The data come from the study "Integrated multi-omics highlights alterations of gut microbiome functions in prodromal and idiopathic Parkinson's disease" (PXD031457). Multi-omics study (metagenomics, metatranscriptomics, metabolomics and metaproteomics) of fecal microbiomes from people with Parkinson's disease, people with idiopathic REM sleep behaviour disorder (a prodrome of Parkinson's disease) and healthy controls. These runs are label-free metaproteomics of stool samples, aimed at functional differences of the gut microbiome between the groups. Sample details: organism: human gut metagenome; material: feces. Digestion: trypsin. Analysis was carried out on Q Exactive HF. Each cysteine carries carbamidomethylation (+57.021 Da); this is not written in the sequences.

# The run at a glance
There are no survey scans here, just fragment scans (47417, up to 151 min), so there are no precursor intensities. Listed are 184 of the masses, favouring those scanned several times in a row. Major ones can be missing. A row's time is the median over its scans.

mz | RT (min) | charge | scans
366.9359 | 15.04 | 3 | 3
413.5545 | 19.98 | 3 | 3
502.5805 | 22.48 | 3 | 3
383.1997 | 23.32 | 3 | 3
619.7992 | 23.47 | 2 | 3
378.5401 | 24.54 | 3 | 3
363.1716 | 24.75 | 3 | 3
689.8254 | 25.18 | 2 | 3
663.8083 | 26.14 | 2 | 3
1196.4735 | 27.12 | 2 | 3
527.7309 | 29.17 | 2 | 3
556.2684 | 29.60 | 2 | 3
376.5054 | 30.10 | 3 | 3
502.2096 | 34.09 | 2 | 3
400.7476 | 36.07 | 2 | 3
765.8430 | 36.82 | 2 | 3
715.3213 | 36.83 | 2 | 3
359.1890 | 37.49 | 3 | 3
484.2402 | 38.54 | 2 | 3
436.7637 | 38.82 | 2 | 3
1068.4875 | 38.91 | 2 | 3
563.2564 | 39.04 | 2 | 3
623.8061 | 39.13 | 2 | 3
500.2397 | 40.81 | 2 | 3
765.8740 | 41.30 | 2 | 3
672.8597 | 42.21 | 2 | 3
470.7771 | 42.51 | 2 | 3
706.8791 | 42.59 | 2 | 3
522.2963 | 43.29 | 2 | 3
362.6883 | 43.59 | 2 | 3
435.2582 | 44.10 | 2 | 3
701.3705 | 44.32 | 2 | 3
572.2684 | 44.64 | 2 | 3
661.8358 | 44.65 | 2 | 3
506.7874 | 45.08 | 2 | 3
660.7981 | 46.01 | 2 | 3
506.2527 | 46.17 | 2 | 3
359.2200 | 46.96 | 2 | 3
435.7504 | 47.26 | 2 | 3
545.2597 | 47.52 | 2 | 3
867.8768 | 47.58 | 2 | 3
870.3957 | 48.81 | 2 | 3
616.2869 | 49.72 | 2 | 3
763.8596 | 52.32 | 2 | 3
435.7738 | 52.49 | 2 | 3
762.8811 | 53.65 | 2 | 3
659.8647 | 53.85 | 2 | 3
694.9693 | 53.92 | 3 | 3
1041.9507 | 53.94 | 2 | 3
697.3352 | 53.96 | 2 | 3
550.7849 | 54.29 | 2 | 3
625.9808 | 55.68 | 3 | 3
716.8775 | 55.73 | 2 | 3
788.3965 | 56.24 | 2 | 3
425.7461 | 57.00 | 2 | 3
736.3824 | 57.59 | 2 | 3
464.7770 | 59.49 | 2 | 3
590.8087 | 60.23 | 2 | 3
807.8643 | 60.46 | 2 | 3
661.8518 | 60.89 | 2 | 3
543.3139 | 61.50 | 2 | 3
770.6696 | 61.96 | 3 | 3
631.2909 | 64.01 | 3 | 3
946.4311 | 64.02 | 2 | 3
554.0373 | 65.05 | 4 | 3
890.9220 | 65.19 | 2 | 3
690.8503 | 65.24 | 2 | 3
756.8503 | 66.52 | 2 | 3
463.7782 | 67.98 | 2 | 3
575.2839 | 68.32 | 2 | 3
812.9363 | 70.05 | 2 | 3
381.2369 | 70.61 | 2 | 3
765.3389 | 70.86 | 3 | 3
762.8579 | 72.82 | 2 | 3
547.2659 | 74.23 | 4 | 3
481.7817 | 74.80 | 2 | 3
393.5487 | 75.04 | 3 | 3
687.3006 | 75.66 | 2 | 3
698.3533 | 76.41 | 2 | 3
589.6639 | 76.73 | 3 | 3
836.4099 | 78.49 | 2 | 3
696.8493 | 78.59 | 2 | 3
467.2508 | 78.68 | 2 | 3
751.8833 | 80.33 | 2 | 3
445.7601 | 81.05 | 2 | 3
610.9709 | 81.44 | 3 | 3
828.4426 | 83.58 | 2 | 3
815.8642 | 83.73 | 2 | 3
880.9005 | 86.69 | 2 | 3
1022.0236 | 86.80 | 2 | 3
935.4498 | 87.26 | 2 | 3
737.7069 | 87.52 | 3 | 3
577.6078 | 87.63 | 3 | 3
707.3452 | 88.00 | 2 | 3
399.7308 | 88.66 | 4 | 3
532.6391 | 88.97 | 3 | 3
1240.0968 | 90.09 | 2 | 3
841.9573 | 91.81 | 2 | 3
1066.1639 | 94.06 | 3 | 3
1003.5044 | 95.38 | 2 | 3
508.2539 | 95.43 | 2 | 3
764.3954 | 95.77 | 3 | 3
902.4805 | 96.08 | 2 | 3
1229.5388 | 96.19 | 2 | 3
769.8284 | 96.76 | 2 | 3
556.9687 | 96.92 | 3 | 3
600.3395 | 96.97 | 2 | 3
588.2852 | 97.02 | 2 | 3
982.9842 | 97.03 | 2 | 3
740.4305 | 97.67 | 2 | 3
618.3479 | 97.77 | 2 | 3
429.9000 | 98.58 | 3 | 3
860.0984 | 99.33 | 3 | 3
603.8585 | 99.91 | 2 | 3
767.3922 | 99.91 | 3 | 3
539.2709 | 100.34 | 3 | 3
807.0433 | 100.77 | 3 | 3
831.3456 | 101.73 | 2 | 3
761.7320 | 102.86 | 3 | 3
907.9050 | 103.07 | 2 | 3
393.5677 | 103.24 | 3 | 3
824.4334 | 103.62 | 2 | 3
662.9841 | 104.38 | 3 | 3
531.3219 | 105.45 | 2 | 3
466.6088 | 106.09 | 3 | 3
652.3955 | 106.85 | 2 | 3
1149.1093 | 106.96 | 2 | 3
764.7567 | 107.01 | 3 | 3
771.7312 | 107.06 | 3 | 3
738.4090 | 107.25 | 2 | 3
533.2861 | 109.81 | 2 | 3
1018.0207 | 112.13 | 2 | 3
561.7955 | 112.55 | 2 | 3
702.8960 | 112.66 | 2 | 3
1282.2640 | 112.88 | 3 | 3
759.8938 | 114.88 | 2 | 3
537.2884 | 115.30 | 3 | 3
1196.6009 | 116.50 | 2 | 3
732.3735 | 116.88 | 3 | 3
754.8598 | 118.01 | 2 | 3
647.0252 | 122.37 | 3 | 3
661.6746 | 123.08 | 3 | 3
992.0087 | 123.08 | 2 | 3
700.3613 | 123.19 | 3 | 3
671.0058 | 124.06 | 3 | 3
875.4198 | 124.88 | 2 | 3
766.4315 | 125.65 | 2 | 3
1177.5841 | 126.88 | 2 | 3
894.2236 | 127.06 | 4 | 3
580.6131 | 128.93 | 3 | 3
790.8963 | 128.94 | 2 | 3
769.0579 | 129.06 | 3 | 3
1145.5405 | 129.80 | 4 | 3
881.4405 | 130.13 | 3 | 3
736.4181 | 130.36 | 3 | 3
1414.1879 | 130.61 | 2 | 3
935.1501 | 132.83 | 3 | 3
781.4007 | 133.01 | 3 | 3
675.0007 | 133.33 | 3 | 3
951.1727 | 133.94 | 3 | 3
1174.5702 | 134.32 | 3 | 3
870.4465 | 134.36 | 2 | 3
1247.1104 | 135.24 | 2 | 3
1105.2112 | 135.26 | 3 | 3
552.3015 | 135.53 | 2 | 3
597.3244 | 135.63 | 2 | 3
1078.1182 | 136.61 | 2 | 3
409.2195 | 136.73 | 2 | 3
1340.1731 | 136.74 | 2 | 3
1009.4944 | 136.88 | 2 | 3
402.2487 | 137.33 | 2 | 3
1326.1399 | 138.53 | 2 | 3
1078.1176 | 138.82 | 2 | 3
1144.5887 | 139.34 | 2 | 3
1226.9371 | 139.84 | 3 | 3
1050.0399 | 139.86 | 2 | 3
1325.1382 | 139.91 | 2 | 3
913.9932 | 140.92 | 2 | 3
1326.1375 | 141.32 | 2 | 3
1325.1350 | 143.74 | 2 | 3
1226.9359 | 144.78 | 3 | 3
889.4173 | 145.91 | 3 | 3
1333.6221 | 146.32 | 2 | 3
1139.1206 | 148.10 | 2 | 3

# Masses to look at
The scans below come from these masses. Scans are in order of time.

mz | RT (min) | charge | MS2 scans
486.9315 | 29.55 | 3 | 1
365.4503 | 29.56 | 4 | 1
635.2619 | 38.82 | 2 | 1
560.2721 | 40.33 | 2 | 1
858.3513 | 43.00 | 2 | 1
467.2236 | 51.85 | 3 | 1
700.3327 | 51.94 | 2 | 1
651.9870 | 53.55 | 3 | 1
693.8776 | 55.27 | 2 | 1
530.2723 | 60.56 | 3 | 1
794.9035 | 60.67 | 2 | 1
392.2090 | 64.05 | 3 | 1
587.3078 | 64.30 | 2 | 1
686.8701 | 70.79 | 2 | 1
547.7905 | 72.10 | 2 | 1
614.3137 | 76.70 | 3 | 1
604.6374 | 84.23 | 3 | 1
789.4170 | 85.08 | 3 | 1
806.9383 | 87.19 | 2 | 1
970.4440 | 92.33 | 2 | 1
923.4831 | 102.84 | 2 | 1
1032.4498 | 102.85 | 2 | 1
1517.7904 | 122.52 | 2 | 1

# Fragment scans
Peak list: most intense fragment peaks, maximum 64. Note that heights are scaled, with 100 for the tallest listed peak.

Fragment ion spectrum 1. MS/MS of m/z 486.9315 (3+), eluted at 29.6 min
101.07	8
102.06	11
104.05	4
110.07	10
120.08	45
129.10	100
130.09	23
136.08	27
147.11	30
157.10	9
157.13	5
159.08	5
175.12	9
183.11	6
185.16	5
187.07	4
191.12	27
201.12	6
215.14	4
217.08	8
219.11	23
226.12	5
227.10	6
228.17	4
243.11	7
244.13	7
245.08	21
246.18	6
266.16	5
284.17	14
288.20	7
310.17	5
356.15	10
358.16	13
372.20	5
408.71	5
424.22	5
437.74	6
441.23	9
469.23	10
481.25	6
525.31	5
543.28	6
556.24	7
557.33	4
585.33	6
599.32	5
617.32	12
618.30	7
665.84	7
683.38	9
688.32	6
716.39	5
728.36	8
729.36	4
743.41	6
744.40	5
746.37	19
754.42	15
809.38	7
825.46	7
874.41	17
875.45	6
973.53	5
Best candidate: KDELVKEENQVK (0.99)
Fragment ions: 101.07 (Q immonium), 102.06 (E immonium), 129.10 (y1-H2O), 130.09 (y1-NH3), 147.11 (y1), 226.12 (b2-H2O), 227.10 (b2-NH3), 228.17 (y2-H2O), 244.13 (b2), 246.18 (y2), 356.15 (b3-NH3), 358.16 (int. DEL), 437.74 (y7(2+)), 469.23 (b4-NH3), 481.25 (parent-NH3(3+)), 543.28 (b9(2+)), 557.33 (a5), 585.33 (b5), 599.32 (y5-H2O), 617.32 (y5), 665.84 (y11(2+)), 728.36 (y6-H2O), 746.37 (y6), 973.53 (y8)

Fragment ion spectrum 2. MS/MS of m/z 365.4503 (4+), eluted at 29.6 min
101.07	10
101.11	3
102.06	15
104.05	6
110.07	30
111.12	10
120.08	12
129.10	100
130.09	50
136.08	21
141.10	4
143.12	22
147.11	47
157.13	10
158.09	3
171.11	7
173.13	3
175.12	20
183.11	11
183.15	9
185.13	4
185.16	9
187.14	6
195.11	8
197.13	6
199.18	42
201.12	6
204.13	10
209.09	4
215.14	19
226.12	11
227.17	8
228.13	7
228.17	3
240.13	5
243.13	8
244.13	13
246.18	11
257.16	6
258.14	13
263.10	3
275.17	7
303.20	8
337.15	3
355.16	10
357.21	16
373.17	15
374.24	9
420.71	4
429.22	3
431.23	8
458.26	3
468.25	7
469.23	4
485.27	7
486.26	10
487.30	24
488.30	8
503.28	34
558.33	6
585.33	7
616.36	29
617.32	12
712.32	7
Same neutral mass as scan 1, at another charge and at about the same time. Recurring here: that scan's b2, b5, y1, y2 and y5.
Best candidate: KDELVKEENQVK (0.95)
Fragment ions: 101.07 (Q immonium), 101.11 (a1), 102.06 (E immonium), 129.10 (y1-H2O), 130.09 (y1-NH3), 147.11 (y1), 226.12 (b2-H2O), 228.17 (y2-H2O), 244.13 (b2), 246.18 (y2), 355.16 (b3-H2O), 357.21 (b6(2+)), 373.17 (b3), 374.24 (y3), 429.22 (y7-NH3(2+)), 458.26 (a4), 468.25 (b4-H2O), 469.23 (b4-NH3), 486.26 (b4), 585.33 (b5), 617.32 (y5)

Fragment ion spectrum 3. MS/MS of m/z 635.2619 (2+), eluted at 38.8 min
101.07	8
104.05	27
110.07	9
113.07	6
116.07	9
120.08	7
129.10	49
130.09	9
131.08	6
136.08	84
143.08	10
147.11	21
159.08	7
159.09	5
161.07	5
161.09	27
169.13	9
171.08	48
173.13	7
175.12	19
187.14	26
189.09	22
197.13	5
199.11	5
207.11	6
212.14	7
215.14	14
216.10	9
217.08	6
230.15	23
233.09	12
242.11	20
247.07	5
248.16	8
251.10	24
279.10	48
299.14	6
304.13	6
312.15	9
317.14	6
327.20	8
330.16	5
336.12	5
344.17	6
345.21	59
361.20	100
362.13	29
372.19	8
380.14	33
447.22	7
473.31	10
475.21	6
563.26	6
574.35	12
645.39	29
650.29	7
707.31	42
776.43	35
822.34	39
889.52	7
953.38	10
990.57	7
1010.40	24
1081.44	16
Best candidate: TSAGMDGSSDWR (0.99)
Fragment ions: 104.05 (M immonium), 159.09 (W immonium), 161.09 (a2), 171.08 (b2-H2O), 175.12 (y1), 189.09 (b2), 216.10 (int. SAG), 242.11 (b3-H2O), 299.14 (b4-H2O), 317.14 (b4), 361.20 (y2), 563.26 (y4), 650.29 (y5), 707.31 (y6), 822.34 (y7), 953.38 (y8), 1010.40 (y9), 1081.44 (y10)

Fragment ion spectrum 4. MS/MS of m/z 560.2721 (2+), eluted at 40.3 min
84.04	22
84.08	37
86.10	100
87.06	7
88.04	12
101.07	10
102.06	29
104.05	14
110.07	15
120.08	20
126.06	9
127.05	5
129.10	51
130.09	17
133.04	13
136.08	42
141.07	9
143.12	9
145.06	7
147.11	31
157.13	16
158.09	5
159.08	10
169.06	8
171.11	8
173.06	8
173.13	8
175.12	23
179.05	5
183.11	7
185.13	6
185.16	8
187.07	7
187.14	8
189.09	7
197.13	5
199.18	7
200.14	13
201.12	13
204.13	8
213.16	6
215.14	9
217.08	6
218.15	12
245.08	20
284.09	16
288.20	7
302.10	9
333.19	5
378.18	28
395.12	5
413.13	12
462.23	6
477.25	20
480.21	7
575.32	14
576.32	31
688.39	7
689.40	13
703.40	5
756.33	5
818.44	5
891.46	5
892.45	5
Best candidate: EGDEIVVCAK (0.99)
Fragment ions: 84.04 (E-H2O immonium), 84.08 (K-NH3 immonium), 86.10 (L/I immonium), 88.04 (D immonium), 102.06 (a1), 129.10 (y1-H2O), 130.09 (y1-NH3), 133.04 (C(cam) immonium), 145.06 (int. GD-CO), 147.11 (y1), 159.08 (a2), 169.06 (b2-H2O), 173.06 (int. GD), 185.16 (int. IV-CO), 187.07 (b2), 200.14 (y2-H2O), 201.12 (y2-NH3), 213.16 (int. IV), 217.08 (int. DE-CO), 218.15 (y2), 245.08 (int. DE), 284.09 (b3-H2O), 302.10 (b3), 378.18 (y3), 413.13 (b4-H2O), 477.25 (y4), 576.32 (y5), 689.40 (y6), 818.44 (y7)

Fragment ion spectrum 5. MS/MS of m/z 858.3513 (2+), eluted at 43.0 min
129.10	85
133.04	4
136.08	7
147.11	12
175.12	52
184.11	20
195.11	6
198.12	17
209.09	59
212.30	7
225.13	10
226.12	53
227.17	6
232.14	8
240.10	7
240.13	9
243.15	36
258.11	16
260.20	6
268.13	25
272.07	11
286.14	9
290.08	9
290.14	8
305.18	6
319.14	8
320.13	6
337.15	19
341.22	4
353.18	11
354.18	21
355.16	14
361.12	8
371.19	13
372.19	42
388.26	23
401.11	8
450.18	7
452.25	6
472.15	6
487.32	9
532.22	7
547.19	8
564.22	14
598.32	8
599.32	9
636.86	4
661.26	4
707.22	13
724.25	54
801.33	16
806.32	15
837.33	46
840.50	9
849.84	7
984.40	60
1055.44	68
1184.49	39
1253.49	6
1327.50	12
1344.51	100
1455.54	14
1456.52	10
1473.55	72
Best candidate: NKECEAFICNCDR (0.99)
Fragment ions: 133.04 (C(cam) immonium), 175.12 (y1), 225.13 (b2-H2O), 226.12 (b2-NH3), 243.15 (b2), 272.07 (int. EC-H2O), 290.08 (int. EC), 290.14 (y2), 354.18 (b3-H2O), 355.16 (b3-NH3), 361.12 (int. CEA), 372.19 (b3), 450.18 (y3), 532.22 (b4), 547.19 (y4-NH3), 564.22 (y4), 661.26 (b5), 707.22 (y5-NH3), 724.25 (y5), 801.33 (y12(2+)), 837.33 (y6), 849.84 (parent-NH3(2+)), 984.40 (y7), 1055.44 (y8), 1184.49 (y9), 1327.50 (y10-NH3), 1344.51 (y10), 1455.54 (y11-H2O), 1456.52 (y11-NH3), 1473.55 (y11)

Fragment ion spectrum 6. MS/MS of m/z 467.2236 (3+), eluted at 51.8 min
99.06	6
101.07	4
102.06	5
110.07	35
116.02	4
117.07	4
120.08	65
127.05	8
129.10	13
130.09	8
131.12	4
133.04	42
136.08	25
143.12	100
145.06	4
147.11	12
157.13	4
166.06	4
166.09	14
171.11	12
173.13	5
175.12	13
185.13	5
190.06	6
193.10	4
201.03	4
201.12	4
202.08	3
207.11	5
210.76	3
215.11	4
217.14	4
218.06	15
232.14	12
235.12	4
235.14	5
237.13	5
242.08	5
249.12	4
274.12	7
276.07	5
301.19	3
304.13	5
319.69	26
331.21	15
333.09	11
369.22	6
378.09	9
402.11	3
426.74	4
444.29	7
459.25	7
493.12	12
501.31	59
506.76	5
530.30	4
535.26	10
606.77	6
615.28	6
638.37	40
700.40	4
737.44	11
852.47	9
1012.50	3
Best candidate: GICGCDVHGIVGR (0.99)
Fragment ions: 110.07 (H immonium), 133.04 (C(cam) immonium), 143.12 (a2), 171.11 (b2), 175.12 (y1), 190.06 (int. CG-CO), 215.11 (y2-NH3), 218.06 (int. CG), 232.14 (y2), 237.13 (int. VH), 276.07 (int. CD), 319.69 (y6(2+)), 331.21 (y3), 333.09 (int. GCD), 369.22 (y7(2+)), 378.09 (int. CGC), 426.74 (y8(2+)), 444.29 (y4), 493.12 (int. CGCD), 501.31 (y5), 506.76 (y9(2+)), 535.26 (y10(2+)), 606.77 (y11-NH3(2+)), 615.28 (y11(2+)), 638.37 (y6), 737.44 (y7), 852.47 (y8), 1012.50 (y9)

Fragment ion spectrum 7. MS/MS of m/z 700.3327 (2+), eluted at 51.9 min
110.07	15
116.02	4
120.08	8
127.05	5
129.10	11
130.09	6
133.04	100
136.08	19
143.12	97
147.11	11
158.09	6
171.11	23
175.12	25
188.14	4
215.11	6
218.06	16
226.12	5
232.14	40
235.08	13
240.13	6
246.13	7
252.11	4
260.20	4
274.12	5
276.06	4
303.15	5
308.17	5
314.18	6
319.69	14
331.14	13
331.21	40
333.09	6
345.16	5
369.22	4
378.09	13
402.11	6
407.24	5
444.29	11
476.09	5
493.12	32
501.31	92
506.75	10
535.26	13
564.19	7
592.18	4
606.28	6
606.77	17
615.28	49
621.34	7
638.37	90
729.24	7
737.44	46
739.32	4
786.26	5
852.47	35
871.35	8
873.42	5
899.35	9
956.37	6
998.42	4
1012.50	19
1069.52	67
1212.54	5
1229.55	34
Same neutral mass as scan 6, at another charge and at about the same time. Recurring here: that scan's y6(2+), y7, y7(2+), y8, y9, y9(2+), y10(2+) and y11(2+).
Best candidate: GICGCDVHGIVGR (0.99)
Fragment ions: 110.07 (H immonium), 133.04 (C(cam) immonium), 143.12 (a2), 158.09 (y1-NH3), 171.11 (b2), 175.12 (y1), 215.11 (y2-NH3), 218.06 (int. CG), 232.14 (y2), 246.13 (int. IC-CO), 274.12 (int. IC), 276.06 (int. CD), 303.15 (a3), 308.17 (int. HGI), 314.18 (y3-NH3), 319.69 (y6(2+)), 331.14 (b3), 331.21 (y3), 333.09 (int. GCD), 369.22 (y7(2+)), 378.09 (int. CGC), 407.24 (int. VHGI), 444.29 (y4), 493.12 (int. CGCD), 501.31 (y5), 506.75 (y9(2+)), 535.26 (y10(2+)), 606.77 (y11-NH3(2+)), 615.28 (y11(2+)), 621.34 (y6-NH3), 638.37 (y6), 737.44 (y7), 852.47 (y8), 871.35 (a8), 899.35 (b8), 956.37 (b9), 1012.50 (y9), 1069.52 (y10), 1229.55 (y11)

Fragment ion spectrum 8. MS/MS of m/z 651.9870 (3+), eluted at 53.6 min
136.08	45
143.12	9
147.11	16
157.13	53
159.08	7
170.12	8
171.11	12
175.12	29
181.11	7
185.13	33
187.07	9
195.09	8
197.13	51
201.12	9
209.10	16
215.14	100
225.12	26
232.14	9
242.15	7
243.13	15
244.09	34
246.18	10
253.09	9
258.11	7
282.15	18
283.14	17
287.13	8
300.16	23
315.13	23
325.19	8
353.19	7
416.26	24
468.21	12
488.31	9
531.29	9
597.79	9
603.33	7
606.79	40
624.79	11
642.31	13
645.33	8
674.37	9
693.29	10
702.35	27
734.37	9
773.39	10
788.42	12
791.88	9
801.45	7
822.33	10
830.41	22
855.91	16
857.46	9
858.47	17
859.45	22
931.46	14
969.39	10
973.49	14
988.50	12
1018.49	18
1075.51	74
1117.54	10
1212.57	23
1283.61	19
Best candidate: EIGADAIAHGSTGAGNDQIR selected as M+1 (0.99)
Fragment ions: 143.12 (int. IG-CO), 157.13 (int. AI-CO), 159.08 (int. TG), 171.11 (int. IG), 175.12 (y1), 181.11 (int. AH-CO), 185.13 (int. AI), 187.07 (int. AD), 195.09 (int. HG), 209.10 (int. AH), 215.14 (a2), 225.12 (b2-H2O), 242.15 (int. QI), 243.13 (b2), 244.09 (int. DQ), 258.11 (int. ADA), 282.15 (b3-H2O), 287.13 (int. TGAG), 300.16 (b3), 315.13 (int. GADA), 416.26 (y3), 468.21 (b5-H2O), 531.29 (y4), 597.79 (y12-H2O(2+)), 606.79 (y12(2+)), 642.31 (y13(2+)), 645.33 (y5), 702.35 (y6), 734.37 (y15(2+)), 773.39 (y7), 791.88 (y16(2+)), 830.41 (y8), 855.91 (y18(2+)), 931.46 (y9), 1018.49 (y10), 1075.51 (y11), 1212.57 (y12), 1283.61 (y13)

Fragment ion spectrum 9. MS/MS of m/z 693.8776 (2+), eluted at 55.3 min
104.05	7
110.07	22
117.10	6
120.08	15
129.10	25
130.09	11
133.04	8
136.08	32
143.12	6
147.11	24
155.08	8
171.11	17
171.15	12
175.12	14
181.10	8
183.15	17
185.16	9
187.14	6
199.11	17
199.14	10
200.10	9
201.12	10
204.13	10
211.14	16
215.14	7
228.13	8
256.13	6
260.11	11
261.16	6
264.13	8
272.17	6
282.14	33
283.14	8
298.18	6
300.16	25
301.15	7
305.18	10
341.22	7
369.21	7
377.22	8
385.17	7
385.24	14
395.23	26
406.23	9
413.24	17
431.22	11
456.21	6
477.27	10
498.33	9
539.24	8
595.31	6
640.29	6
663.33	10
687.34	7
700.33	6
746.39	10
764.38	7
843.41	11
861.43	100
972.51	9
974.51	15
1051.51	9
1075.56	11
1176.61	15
Best candidate: IPTTLPTGEATTGK (0.99)
Fragment ions: 129.10 (y1-H2O), 130.09 (y1-NH3), 147.11 (y1), 171.11 (int. PT-CO), 181.10 (int. PT-H2O), 183.15 (a2), 187.14 (int. TL-CO), 199.11 (int. PT), 204.13 (y2), 211.14 (b2), 215.14 (int. TL), 256.13 (int. PTG), 282.14 (int. PTT-H2O), 300.16 (int. PTT), 305.18 (y3), 369.21 (int. LPTG), 385.17 (int. PTGE), 385.24 (a4), 395.23 (b4-H2O), 406.23 (y4), 413.24 (b4), 431.22 (y9(2+)), 456.21 (int. PTGEA), 477.27 (y5), 663.33 (y7), 764.38 (y8), 843.41 (y9-H2O), 861.43 (y9), 974.51 (y10), 1075.56 (y11), 1176.61 (y12)

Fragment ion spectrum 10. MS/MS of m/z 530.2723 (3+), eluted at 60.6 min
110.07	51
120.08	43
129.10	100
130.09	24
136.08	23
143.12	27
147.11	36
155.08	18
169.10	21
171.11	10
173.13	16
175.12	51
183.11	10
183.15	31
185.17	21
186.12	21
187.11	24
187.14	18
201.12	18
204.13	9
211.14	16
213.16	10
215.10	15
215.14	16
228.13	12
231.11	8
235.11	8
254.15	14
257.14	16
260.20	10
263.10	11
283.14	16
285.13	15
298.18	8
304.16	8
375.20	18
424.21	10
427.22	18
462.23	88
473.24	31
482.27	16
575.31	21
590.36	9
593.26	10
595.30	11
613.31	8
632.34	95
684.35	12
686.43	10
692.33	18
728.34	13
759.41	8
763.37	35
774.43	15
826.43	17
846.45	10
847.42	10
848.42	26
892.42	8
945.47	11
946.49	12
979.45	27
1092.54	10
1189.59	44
Best candidate: VDGKPLSEMGLSAER (0.99)
Fragment ions: 175.12 (y1), 187.11 (a2), 215.10 (b2), 298.18 (int. PLS), 304.16 (y2), 375.20 (y3), 427.22 (int. PLSE), 462.23 (y4), 575.31 (y5), 595.30 (y11(2+)), 632.34 (y6), 763.37 (y7), 826.43 (b8), 892.42 (y8), 979.45 (y9), 1092.54 (y10), 1189.59 (y11)

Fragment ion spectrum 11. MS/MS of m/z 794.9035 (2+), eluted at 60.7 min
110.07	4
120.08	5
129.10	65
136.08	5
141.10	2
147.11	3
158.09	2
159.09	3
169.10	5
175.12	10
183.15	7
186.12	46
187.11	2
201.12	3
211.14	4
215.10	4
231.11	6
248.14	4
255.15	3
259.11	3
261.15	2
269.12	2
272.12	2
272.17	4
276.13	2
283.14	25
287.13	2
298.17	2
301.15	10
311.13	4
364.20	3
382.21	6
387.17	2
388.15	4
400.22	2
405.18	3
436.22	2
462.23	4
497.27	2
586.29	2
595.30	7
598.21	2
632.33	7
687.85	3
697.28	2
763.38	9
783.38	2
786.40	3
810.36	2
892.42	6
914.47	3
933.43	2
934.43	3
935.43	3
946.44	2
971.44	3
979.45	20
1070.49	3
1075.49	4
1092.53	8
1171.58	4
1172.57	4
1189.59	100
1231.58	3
The same neutral mass as scan 10, at another charge and at about the same time. Recurring here: scan 10's y4, y6, y7, y8, y9, y10, y11 and y11(2+).
Best candidate: VDGKPLSEMGLSAER (0.99)
Fragment ions: 158.09 (y1-NH3), 175.12 (y1), 183.15 (int. PL-CO), 186.12 (int. GK), 187.11 (a2), 201.12 (int. LS), 211.14 (int. PL), 215.10 (b2), 272.12 (b3), 287.13 (y2-NH3), 298.17 (int. PLS), 301.15 (int. DGK), 382.21 (b4-H2O), 400.22 (b4), 462.23 (y4), 497.27 (b5), 586.29 (y11-H2O(2+)), 595.30 (y11(2+)), 632.33 (y6), 687.85 (y13(2+)), 763.38 (y7), 892.42 (y8), 979.45 (y9), 1092.53 (y10), 1171.58 (y11-H2O), 1172.57 (y11-NH3), 1189.59 (y11)

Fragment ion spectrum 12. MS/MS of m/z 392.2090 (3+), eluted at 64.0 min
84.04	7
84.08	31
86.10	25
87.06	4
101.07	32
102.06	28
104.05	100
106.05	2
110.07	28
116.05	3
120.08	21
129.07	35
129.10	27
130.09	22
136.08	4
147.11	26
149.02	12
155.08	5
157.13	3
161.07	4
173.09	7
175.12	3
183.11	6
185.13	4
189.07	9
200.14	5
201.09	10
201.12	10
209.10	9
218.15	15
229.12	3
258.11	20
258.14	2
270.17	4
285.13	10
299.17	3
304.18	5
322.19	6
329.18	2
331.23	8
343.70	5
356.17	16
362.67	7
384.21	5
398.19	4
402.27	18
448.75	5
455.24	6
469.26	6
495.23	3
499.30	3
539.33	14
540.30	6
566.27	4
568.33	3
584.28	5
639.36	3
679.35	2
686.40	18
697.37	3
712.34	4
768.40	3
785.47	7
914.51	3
Best candidate: MGAEVFHALAK selected as M+1 (0.99)
Fragment ions: 84.04 (E-H2O immonium), 84.08 (K-NH3 immonium), 86.10 (L/I immonium), 101.07 (int. GA-CO), 102.06 (E immonium), 104.05 (M immonium), 110.07 (H immonium), 120.08 (F immonium), 129.07 (int. GA), 129.10 (y1-H2O), 130.09 (y1-NH3), 147.11 (y1), 157.13 (int. AL-CO), 161.07 (a2), 173.09 (int. AE-CO), 185.13 (int. AL), 189.07 (b2), 200.14 (y2-H2O), 201.09 (int. AE), 201.12 (y2-NH3), 209.10 (int. HA), 218.15 (y2), 229.12 (int. EV), 258.11 (int. GAE), 270.17 (y5(2+)), 285.13 (int. FH), 322.19 (int. HAL), 331.23 (y3), 343.70 (y6(2+)), 356.17 (int. FHA), 402.27 (y4), 448.75 (y8-H2O(2+)), 455.24 (int. VFHA), 469.26 (int. FHAL), 539.33 (y5), 686.40 (y6), 785.47 (y7), 914.51 (y8)

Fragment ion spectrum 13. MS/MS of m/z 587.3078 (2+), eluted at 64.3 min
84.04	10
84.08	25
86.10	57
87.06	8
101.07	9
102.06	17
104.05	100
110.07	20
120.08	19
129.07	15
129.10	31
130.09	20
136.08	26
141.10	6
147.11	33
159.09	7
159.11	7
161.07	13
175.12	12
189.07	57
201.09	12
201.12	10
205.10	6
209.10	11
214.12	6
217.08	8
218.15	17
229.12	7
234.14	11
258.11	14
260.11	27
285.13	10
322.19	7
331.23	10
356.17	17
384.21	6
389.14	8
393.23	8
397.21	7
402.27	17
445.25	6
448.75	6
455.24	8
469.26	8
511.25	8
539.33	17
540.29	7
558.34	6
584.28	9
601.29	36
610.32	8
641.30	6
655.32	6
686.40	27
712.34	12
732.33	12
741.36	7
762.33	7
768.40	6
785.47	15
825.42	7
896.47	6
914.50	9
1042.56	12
Best candidate: MGAEVFHALAK (0.99)
Fragment ions: 84.04 (E-H2O immonium), 84.08 (K-NH3 immonium), 86.10 (L/I immonium), 101.07 (int. GA-CO), 102.06 (E immonium), 104.05 (M immonium), 110.07 (H immonium), 120.08 (F immonium), 129.07 (int. GA), 129.10 (y1-H2O), 130.09 (y1-NH3), 147.11 (y1), 161.07 (a2), 189.07 (b2), 201.09 (int. AE), 201.12 (y2-NH3), 209.10 (int. HA), 218.15 (y2), 229.12 (int. EV), 258.11 (int. GAE), 260.11 (b3), 285.13 (int. FH), 322.19 (int. HAL), 331.23 (y3), 356.17 (int. FHA), 389.14 (b4), 393.23 (int. HALA), 402.27 (y4), 448.75 (y8-H2O(2+)), 455.24 (int. VFHA), 469.26 (int. FHAL), 539.33 (y5), 686.40 (y6), 785.47 (y7), 914.50 (y8), 1042.56 (y10)
Probable co-eluting peptide: IRDTDMASEMVNYSK [z=3] - 234.14 (y2), 397.21 (y3), 511.25 (y4), 601.29 (b5), 732.33 (b6), 741.36 (y6)

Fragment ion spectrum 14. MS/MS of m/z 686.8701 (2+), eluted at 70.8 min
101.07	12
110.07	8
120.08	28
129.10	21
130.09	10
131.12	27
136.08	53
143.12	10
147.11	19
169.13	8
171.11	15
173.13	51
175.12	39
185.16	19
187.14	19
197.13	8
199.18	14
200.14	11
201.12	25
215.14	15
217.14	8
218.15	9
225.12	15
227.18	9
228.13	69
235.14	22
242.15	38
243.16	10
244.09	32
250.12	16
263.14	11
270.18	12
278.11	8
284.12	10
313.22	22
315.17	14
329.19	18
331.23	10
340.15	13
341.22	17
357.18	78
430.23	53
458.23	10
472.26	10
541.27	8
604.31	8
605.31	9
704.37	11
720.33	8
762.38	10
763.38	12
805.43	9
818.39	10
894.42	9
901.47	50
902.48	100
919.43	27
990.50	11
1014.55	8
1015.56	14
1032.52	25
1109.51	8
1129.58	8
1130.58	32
Best candidate: GGLILTNDEELAK (0.99)
Fragment ions: 129.10 (y1-H2O), 130.09 (y1-NH3), 147.11 (y1), 200.14 (a3), 201.12 (y2-NH3), 218.15 (y2), 228.13 (b3), 313.22 (y3-H2O), 331.23 (y3), 341.22 (b4), 818.39 (y7), 919.43 (y8), 1032.52 (y9)
Probable co-eluting peptide: VGIIGAGTMGQGIAK [z=2] - 270.18 (b3), 704.37 (y7), 805.43 (y8), 990.50 (y11)

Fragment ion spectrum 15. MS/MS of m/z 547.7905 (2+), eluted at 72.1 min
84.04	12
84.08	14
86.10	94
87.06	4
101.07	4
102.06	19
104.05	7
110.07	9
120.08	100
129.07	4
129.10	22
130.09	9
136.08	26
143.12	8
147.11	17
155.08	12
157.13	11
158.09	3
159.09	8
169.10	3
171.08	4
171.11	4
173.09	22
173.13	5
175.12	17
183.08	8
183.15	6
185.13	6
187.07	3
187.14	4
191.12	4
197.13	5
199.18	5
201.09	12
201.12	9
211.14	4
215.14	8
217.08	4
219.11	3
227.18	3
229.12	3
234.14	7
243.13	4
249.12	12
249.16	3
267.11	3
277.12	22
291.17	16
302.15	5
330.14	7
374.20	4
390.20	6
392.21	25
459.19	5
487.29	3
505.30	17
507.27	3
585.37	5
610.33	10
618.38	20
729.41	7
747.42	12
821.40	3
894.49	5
Best candidate: EAFELLTGSK (0.99)
Fragment ions: 84.04 (E-H2O immonium), 84.08 (K-NH3 immonium), 86.10 (L/I immonium), 102.06 (a1), 120.08 (F immonium), 129.10 (y1-H2O), 130.09 (y1-NH3), 147.11 (y1), 173.09 (a2), 183.08 (b2-H2O), 187.14 (int. LT-CO), 191.12 (int. AF-CO), 197.13 (int. LT-H2O), 199.18 (int. LL-CO), 201.09 (b2), 215.14 (int. LT), 219.11 (int. AF), 227.18 (int. LL), 234.14 (y2), 243.13 (int. EL), 249.12 (int. FE-CO), 277.12 (int. FE), 291.17 (y3), 330.14 (b3-H2O), 374.20 (y4-H2O), 390.20 (int. FEL), 392.21 (y4), 459.19 (b4-H2O), 487.29 (y5-H2O), 505.30 (y5), 618.38 (y6), 729.41 (y7-H2O), 747.42 (y7), 894.49 (y8)

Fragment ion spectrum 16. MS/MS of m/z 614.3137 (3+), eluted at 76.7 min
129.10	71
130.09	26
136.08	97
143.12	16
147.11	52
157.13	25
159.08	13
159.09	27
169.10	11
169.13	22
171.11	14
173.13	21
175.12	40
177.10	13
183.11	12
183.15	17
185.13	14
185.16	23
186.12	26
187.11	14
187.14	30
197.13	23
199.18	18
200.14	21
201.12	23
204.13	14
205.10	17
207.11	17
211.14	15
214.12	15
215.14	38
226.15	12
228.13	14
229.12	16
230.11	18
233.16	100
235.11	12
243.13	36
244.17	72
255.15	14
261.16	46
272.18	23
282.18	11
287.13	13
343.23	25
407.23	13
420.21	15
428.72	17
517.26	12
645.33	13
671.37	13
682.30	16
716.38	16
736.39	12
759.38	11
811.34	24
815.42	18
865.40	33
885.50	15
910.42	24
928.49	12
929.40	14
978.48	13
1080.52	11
Best candidate: FLLTGSSGSFQATHYPK (0.85)
Fragment ions: 129.10 (y1-H2O), 130.09 (y1-NH3), 136.08 (Y immonium), 147.11 (y1), 226.15 (y2-H2O), 233.16 (a2), 244.17 (y2), 261.16 (b2), 407.23 (y3), 645.33 (y5), 716.38 (y6)

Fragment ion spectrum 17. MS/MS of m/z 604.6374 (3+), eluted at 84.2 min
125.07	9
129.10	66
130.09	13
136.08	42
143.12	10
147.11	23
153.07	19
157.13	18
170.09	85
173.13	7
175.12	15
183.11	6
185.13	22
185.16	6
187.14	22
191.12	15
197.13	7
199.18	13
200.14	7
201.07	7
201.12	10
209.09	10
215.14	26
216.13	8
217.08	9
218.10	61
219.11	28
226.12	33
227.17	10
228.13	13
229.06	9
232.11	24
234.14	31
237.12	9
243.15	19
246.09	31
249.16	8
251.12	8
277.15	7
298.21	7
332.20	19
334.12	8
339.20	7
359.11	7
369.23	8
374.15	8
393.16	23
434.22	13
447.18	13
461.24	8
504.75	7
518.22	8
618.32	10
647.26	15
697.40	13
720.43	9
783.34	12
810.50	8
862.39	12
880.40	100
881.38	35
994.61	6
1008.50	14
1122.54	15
Best candidate: NMFALLNKPGYEAESK (0.99)
Fragment ions: 129.10 (y1-H2O), 130.09 (y1-NH3), 136.08 (Y immonium), 147.11 (y1), 216.13 (y2-H2O), 218.10 (a2), 229.06 (b2-NH3), 234.14 (y2), 246.09 (b2), 298.21 (int. ALL), 332.20 (int. FAL), 393.16 (b3), 434.22 (y4), 447.18 (int. PGYE), 504.75 (y9(2+)), 518.22 (int. PGYEA), 618.32 (y11(2+)), 647.26 (int. PGYEAE), 783.34 (y7), 862.39 (y8-H2O), 880.40 (y8), 1008.50 (y9), 1122.54 (y10)

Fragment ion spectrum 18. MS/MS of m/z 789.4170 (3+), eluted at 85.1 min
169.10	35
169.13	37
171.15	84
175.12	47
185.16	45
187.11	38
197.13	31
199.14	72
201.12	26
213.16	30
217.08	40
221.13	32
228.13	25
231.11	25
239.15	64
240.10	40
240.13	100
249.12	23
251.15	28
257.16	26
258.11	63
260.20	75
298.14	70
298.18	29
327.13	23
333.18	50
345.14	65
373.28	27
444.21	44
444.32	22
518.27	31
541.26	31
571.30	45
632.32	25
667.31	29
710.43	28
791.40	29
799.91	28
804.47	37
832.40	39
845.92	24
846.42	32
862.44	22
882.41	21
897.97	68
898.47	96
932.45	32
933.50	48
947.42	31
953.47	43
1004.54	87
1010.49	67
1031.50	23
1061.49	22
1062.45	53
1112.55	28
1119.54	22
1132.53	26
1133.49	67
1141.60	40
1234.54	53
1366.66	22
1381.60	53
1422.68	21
Best candidate: VSEQKPVTAGDLHAEGAMTALLK (0.99)
Fragment ions: 169.10 (b2-H2O), 187.11 (b2), 240.10 (int. AEG-H2O), 258.11 (int. AEG), 260.20 (y2), 298.14 (b3-H2O), 298.18 (int. PVT), 327.13 (int. SEQ-H2O), 345.14 (int. SEQ), 373.28 (y3), 444.21 (b4), 444.32 (y4), 541.26 (int. PVTAGD), 571.30 (y11(2+)), 791.40 (y16-NH3(2+)), 799.91 (y16(2+)), 804.47 (y8), 845.92 (b17(2+)), 846.42 (b17(2+) iso1), 897.97 (y18(2+)), 898.47 (y18(2+) iso1), 933.50 (y9), 1004.54 (y10), 1112.55 (b11), 1141.60 (y11)
Probable co-eluting peptide: VVFTADDAEAWAER [z=2] - 175.12 (y1), 199.14 (b2), 832.40 (y7), 947.42 (y8), 1062.45 (y9), 1133.49 (y10), 1234.54 (y11), 1381.60 (y12)

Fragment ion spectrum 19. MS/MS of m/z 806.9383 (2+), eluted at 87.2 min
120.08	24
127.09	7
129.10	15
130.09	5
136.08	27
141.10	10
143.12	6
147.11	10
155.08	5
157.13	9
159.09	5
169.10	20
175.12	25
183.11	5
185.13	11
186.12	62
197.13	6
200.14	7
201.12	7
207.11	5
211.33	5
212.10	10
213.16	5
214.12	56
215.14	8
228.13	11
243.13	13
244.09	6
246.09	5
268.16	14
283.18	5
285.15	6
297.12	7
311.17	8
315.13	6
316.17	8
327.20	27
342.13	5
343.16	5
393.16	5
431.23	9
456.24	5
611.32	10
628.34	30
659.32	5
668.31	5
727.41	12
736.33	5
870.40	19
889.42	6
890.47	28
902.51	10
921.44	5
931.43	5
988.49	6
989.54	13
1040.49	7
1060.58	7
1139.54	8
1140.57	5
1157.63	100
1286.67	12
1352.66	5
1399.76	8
Best candidate: NVLEPAVYVPLNER (0.99)
Fragment ions: 136.08 (Y immonium), 141.10 (int. PA-CO), 169.10 (int. PA), 175.12 (y1), 186.12 (a2), 197.13 (int. VP), 200.14 (int. LN-CO), 213.16 (int. VL), 214.12 (b2), 215.14 (int. LE-CO), 228.13 (int. LN), 243.13 (int. LE), 244.09 (int. NE), 268.16 (int. PAV), 327.20 (b3), 431.23 (int. PAVY), 456.24 (b4), 611.32 (y5-NH3), 628.34 (y5), 727.41 (y6), 890.47 (y7), 989.54 (y8), 1060.58 (y9), 1157.63 (y10), 1286.67 (y11), 1399.76 (y12)

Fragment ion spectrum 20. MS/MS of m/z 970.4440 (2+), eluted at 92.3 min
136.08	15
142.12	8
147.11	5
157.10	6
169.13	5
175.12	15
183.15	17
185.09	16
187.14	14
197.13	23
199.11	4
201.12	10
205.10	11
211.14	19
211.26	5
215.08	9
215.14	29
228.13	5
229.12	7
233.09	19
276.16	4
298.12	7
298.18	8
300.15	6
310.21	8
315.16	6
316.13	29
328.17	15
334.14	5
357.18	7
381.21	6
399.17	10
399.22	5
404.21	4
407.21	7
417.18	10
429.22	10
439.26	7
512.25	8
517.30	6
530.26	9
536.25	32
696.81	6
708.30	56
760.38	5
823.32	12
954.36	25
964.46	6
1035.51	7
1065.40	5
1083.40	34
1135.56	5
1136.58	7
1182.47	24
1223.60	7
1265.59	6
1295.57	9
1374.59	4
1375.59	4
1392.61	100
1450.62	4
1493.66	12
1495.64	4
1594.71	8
Best candidate: ITMTTPLVEMDGDEMTR (0.99)
Fragment ions: 175.12 (y1), 183.15 (int. PL-CO), 187.14 (a2), 197.13 (b2-H2O), 199.11 (int. TP), 201.12 (int. VE-CO), 205.10 (int. TM-CO), 211.14 (int. PL), 215.08 (int. TM-H2O), 215.14 (b2), 229.12 (int. VE), 233.09 (int. TM), 276.16 (y2), 300.15 (int. TTP), 310.21 (int. PLV), 316.13 (int. TMT-H2O), 328.17 (b3-H2O), 334.14 (int. TMT), 407.21 (y3), 429.22 (b4-H2O), 439.26 (int. PLVE), 530.26 (b5-H2O), 536.25 (y4), 696.81 (y12(2+)), 708.30 (y6), 823.32 (y7), 954.36 (y8), 1065.40 (y9-H2O), 1083.40 (y9), 1182.47 (y10), 1295.57 (y11), 1374.59 (y12-H2O), 1375.59 (y12-NH3), 1392.61 (y12), 1493.66 (y13), 1594.71 (y14)

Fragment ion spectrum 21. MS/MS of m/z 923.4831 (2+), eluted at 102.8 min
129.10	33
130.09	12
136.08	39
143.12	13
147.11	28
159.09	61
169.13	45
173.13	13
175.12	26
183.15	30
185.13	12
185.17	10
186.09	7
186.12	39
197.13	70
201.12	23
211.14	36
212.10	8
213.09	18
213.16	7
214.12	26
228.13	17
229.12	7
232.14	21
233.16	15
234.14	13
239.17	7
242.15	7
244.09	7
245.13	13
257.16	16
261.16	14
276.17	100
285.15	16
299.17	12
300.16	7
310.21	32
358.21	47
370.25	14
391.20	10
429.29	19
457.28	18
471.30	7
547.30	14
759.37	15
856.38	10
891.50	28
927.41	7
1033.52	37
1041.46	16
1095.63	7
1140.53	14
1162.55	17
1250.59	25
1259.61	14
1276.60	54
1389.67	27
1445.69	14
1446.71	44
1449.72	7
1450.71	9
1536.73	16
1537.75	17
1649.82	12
Best candidate: VPLFINEGETIEIDTR (0.99)
Fragment ions: 169.13 (a2), 175.12 (y1), 197.13 (b2), 276.17 (y2), 310.21 (b3), 358.21 (int. PLF), 391.20 (y3), 429.29 (a4), 457.28 (b4), 471.30 (int. PLFI), 1033.52 (y9), 1162.55 (y10), 1276.60 (y11), 1389.67 (y12), 1536.73 (y13), 1649.82 (y14)

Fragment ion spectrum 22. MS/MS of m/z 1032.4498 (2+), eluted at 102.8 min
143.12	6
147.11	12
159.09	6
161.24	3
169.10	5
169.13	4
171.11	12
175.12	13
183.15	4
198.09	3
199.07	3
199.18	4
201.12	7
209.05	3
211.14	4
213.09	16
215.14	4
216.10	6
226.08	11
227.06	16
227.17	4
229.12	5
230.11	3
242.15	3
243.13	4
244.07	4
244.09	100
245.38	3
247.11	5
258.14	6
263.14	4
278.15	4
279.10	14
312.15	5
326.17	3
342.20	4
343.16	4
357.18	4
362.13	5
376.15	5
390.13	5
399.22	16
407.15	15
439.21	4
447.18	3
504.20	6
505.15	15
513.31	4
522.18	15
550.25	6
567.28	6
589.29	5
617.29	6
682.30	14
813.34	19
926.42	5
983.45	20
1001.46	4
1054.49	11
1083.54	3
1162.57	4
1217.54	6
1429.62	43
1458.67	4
Best candidate: DQYDLPDYAGIMDQYEK (0.99)
Fragment ions: 143.12 (int. GI-CO), 147.11 (y1), 171.11 (int. GI), 183.15 (int. LP-CO), 201.12 (int. DL-CO), 211.14 (int. LP), 213.09 (int. PD), 216.10 (a2), 226.08 (b2-H2O), 227.06 (b2-NH3), 229.12 (int. DL), 242.15 (int. AGI), 244.09 (b2), 258.14 (y2-H2O), 279.10 (int. YD), 376.15 (int. PDY), 390.13 (b3-NH3), 407.15 (b3), 439.21 (y3), 447.18 (int. PDYA), 504.20 (int. PDYAG), 505.15 (b4-NH3), 522.18 (b4), 550.25 (y4-NH3), 567.28 (y4), 617.29 (int. PDYAGI), 682.30 (y5), 813.34 (y6), 926.42 (y7), 983.45 (y8), 1054.49 (y9), 1217.54 (y10), 1429.62 (y12)

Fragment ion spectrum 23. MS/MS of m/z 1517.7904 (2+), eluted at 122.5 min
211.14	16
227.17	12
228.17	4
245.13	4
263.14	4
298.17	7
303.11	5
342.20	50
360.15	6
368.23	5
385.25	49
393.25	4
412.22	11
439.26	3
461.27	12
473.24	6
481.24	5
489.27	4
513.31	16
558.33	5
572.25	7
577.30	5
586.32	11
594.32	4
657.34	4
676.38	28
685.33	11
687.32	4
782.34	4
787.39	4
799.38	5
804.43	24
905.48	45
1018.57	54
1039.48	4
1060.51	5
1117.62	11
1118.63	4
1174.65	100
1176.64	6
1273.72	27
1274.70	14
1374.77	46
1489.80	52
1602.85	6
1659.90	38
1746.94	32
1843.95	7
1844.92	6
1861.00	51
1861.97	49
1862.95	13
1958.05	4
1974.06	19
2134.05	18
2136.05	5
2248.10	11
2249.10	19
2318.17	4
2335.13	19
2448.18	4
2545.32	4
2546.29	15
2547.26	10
Best candidate: IIDFPLSNCINSGIDTVGVLTQYQPLR selected as M+1 (0.99)
Fragment ions: 211.14 (int. PL), 227.17 (b2), 245.13 (int. FP), 298.17 (int. PLS), 342.20 (b3), 360.15 (int. DFP), 368.23 (y3-NH3), 385.25 (y3), 412.22 (int. PLSN), 461.27 (a4), 473.24 (int. IDFP), 489.27 (b4), 513.31 (y4), 558.33 (a5), 572.25 (int. PLSNC), 586.32 (b5), 676.38 (y5), 685.33 (int. PLSNCI), 804.43 (y6), 905.48 (y7), 1018.57 (y8), 1060.51 (b9), 1174.65 (y10), 1273.72 (y11), 1374.77 (y12), 1489.80 (y13), 1659.90 (y15), 1746.94 (y16), 1843.95 (y17-NH3), 1861.00 (y17), 1974.06 (y18), 2545.32 (y23)

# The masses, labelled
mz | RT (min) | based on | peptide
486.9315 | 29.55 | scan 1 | KDELVKEENQVK
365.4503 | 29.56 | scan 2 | KDELVKEENQVK
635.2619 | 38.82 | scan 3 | TSAGMDGSSDWR
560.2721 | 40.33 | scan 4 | EGDEIVVCAK
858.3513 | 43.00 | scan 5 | NKECEAFICNCDR
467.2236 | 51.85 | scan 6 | GICGCDVHGIVGR
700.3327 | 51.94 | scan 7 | GICGCDVHGIVGR
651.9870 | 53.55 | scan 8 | EIGADAIAHGSTGAGNDQIR selected as M+1
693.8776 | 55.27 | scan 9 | IPTTLPTGEATTGK
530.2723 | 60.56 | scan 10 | VDGKPLSEMGLSAER
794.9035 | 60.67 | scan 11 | VDGKPLSEMGLSAER
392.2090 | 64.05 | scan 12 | MGAEVFHALAK selected as M+1
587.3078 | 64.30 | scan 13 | MGAEVFHALAK
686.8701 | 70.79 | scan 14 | GGLILTNDEELAK
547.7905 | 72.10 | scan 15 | EAFELLTGSK
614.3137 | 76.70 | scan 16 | FLLTGSSGSFQATHYPK
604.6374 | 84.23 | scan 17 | NMFALLNKPGYEAESK
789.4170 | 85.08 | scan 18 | VSEQKPVTAGDLHAEGAMTALLK
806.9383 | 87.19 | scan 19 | NVLEPAVYVPLNER
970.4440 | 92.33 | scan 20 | ITMTTPLVEMDGDEMTR
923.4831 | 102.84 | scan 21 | VPLFINEGETIEIDTR
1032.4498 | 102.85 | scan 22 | DQYDLPDYAGIMDQYEK
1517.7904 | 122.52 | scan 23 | IIDFPLSNCINSGIDTVGVLTQYQPLR selected as M+1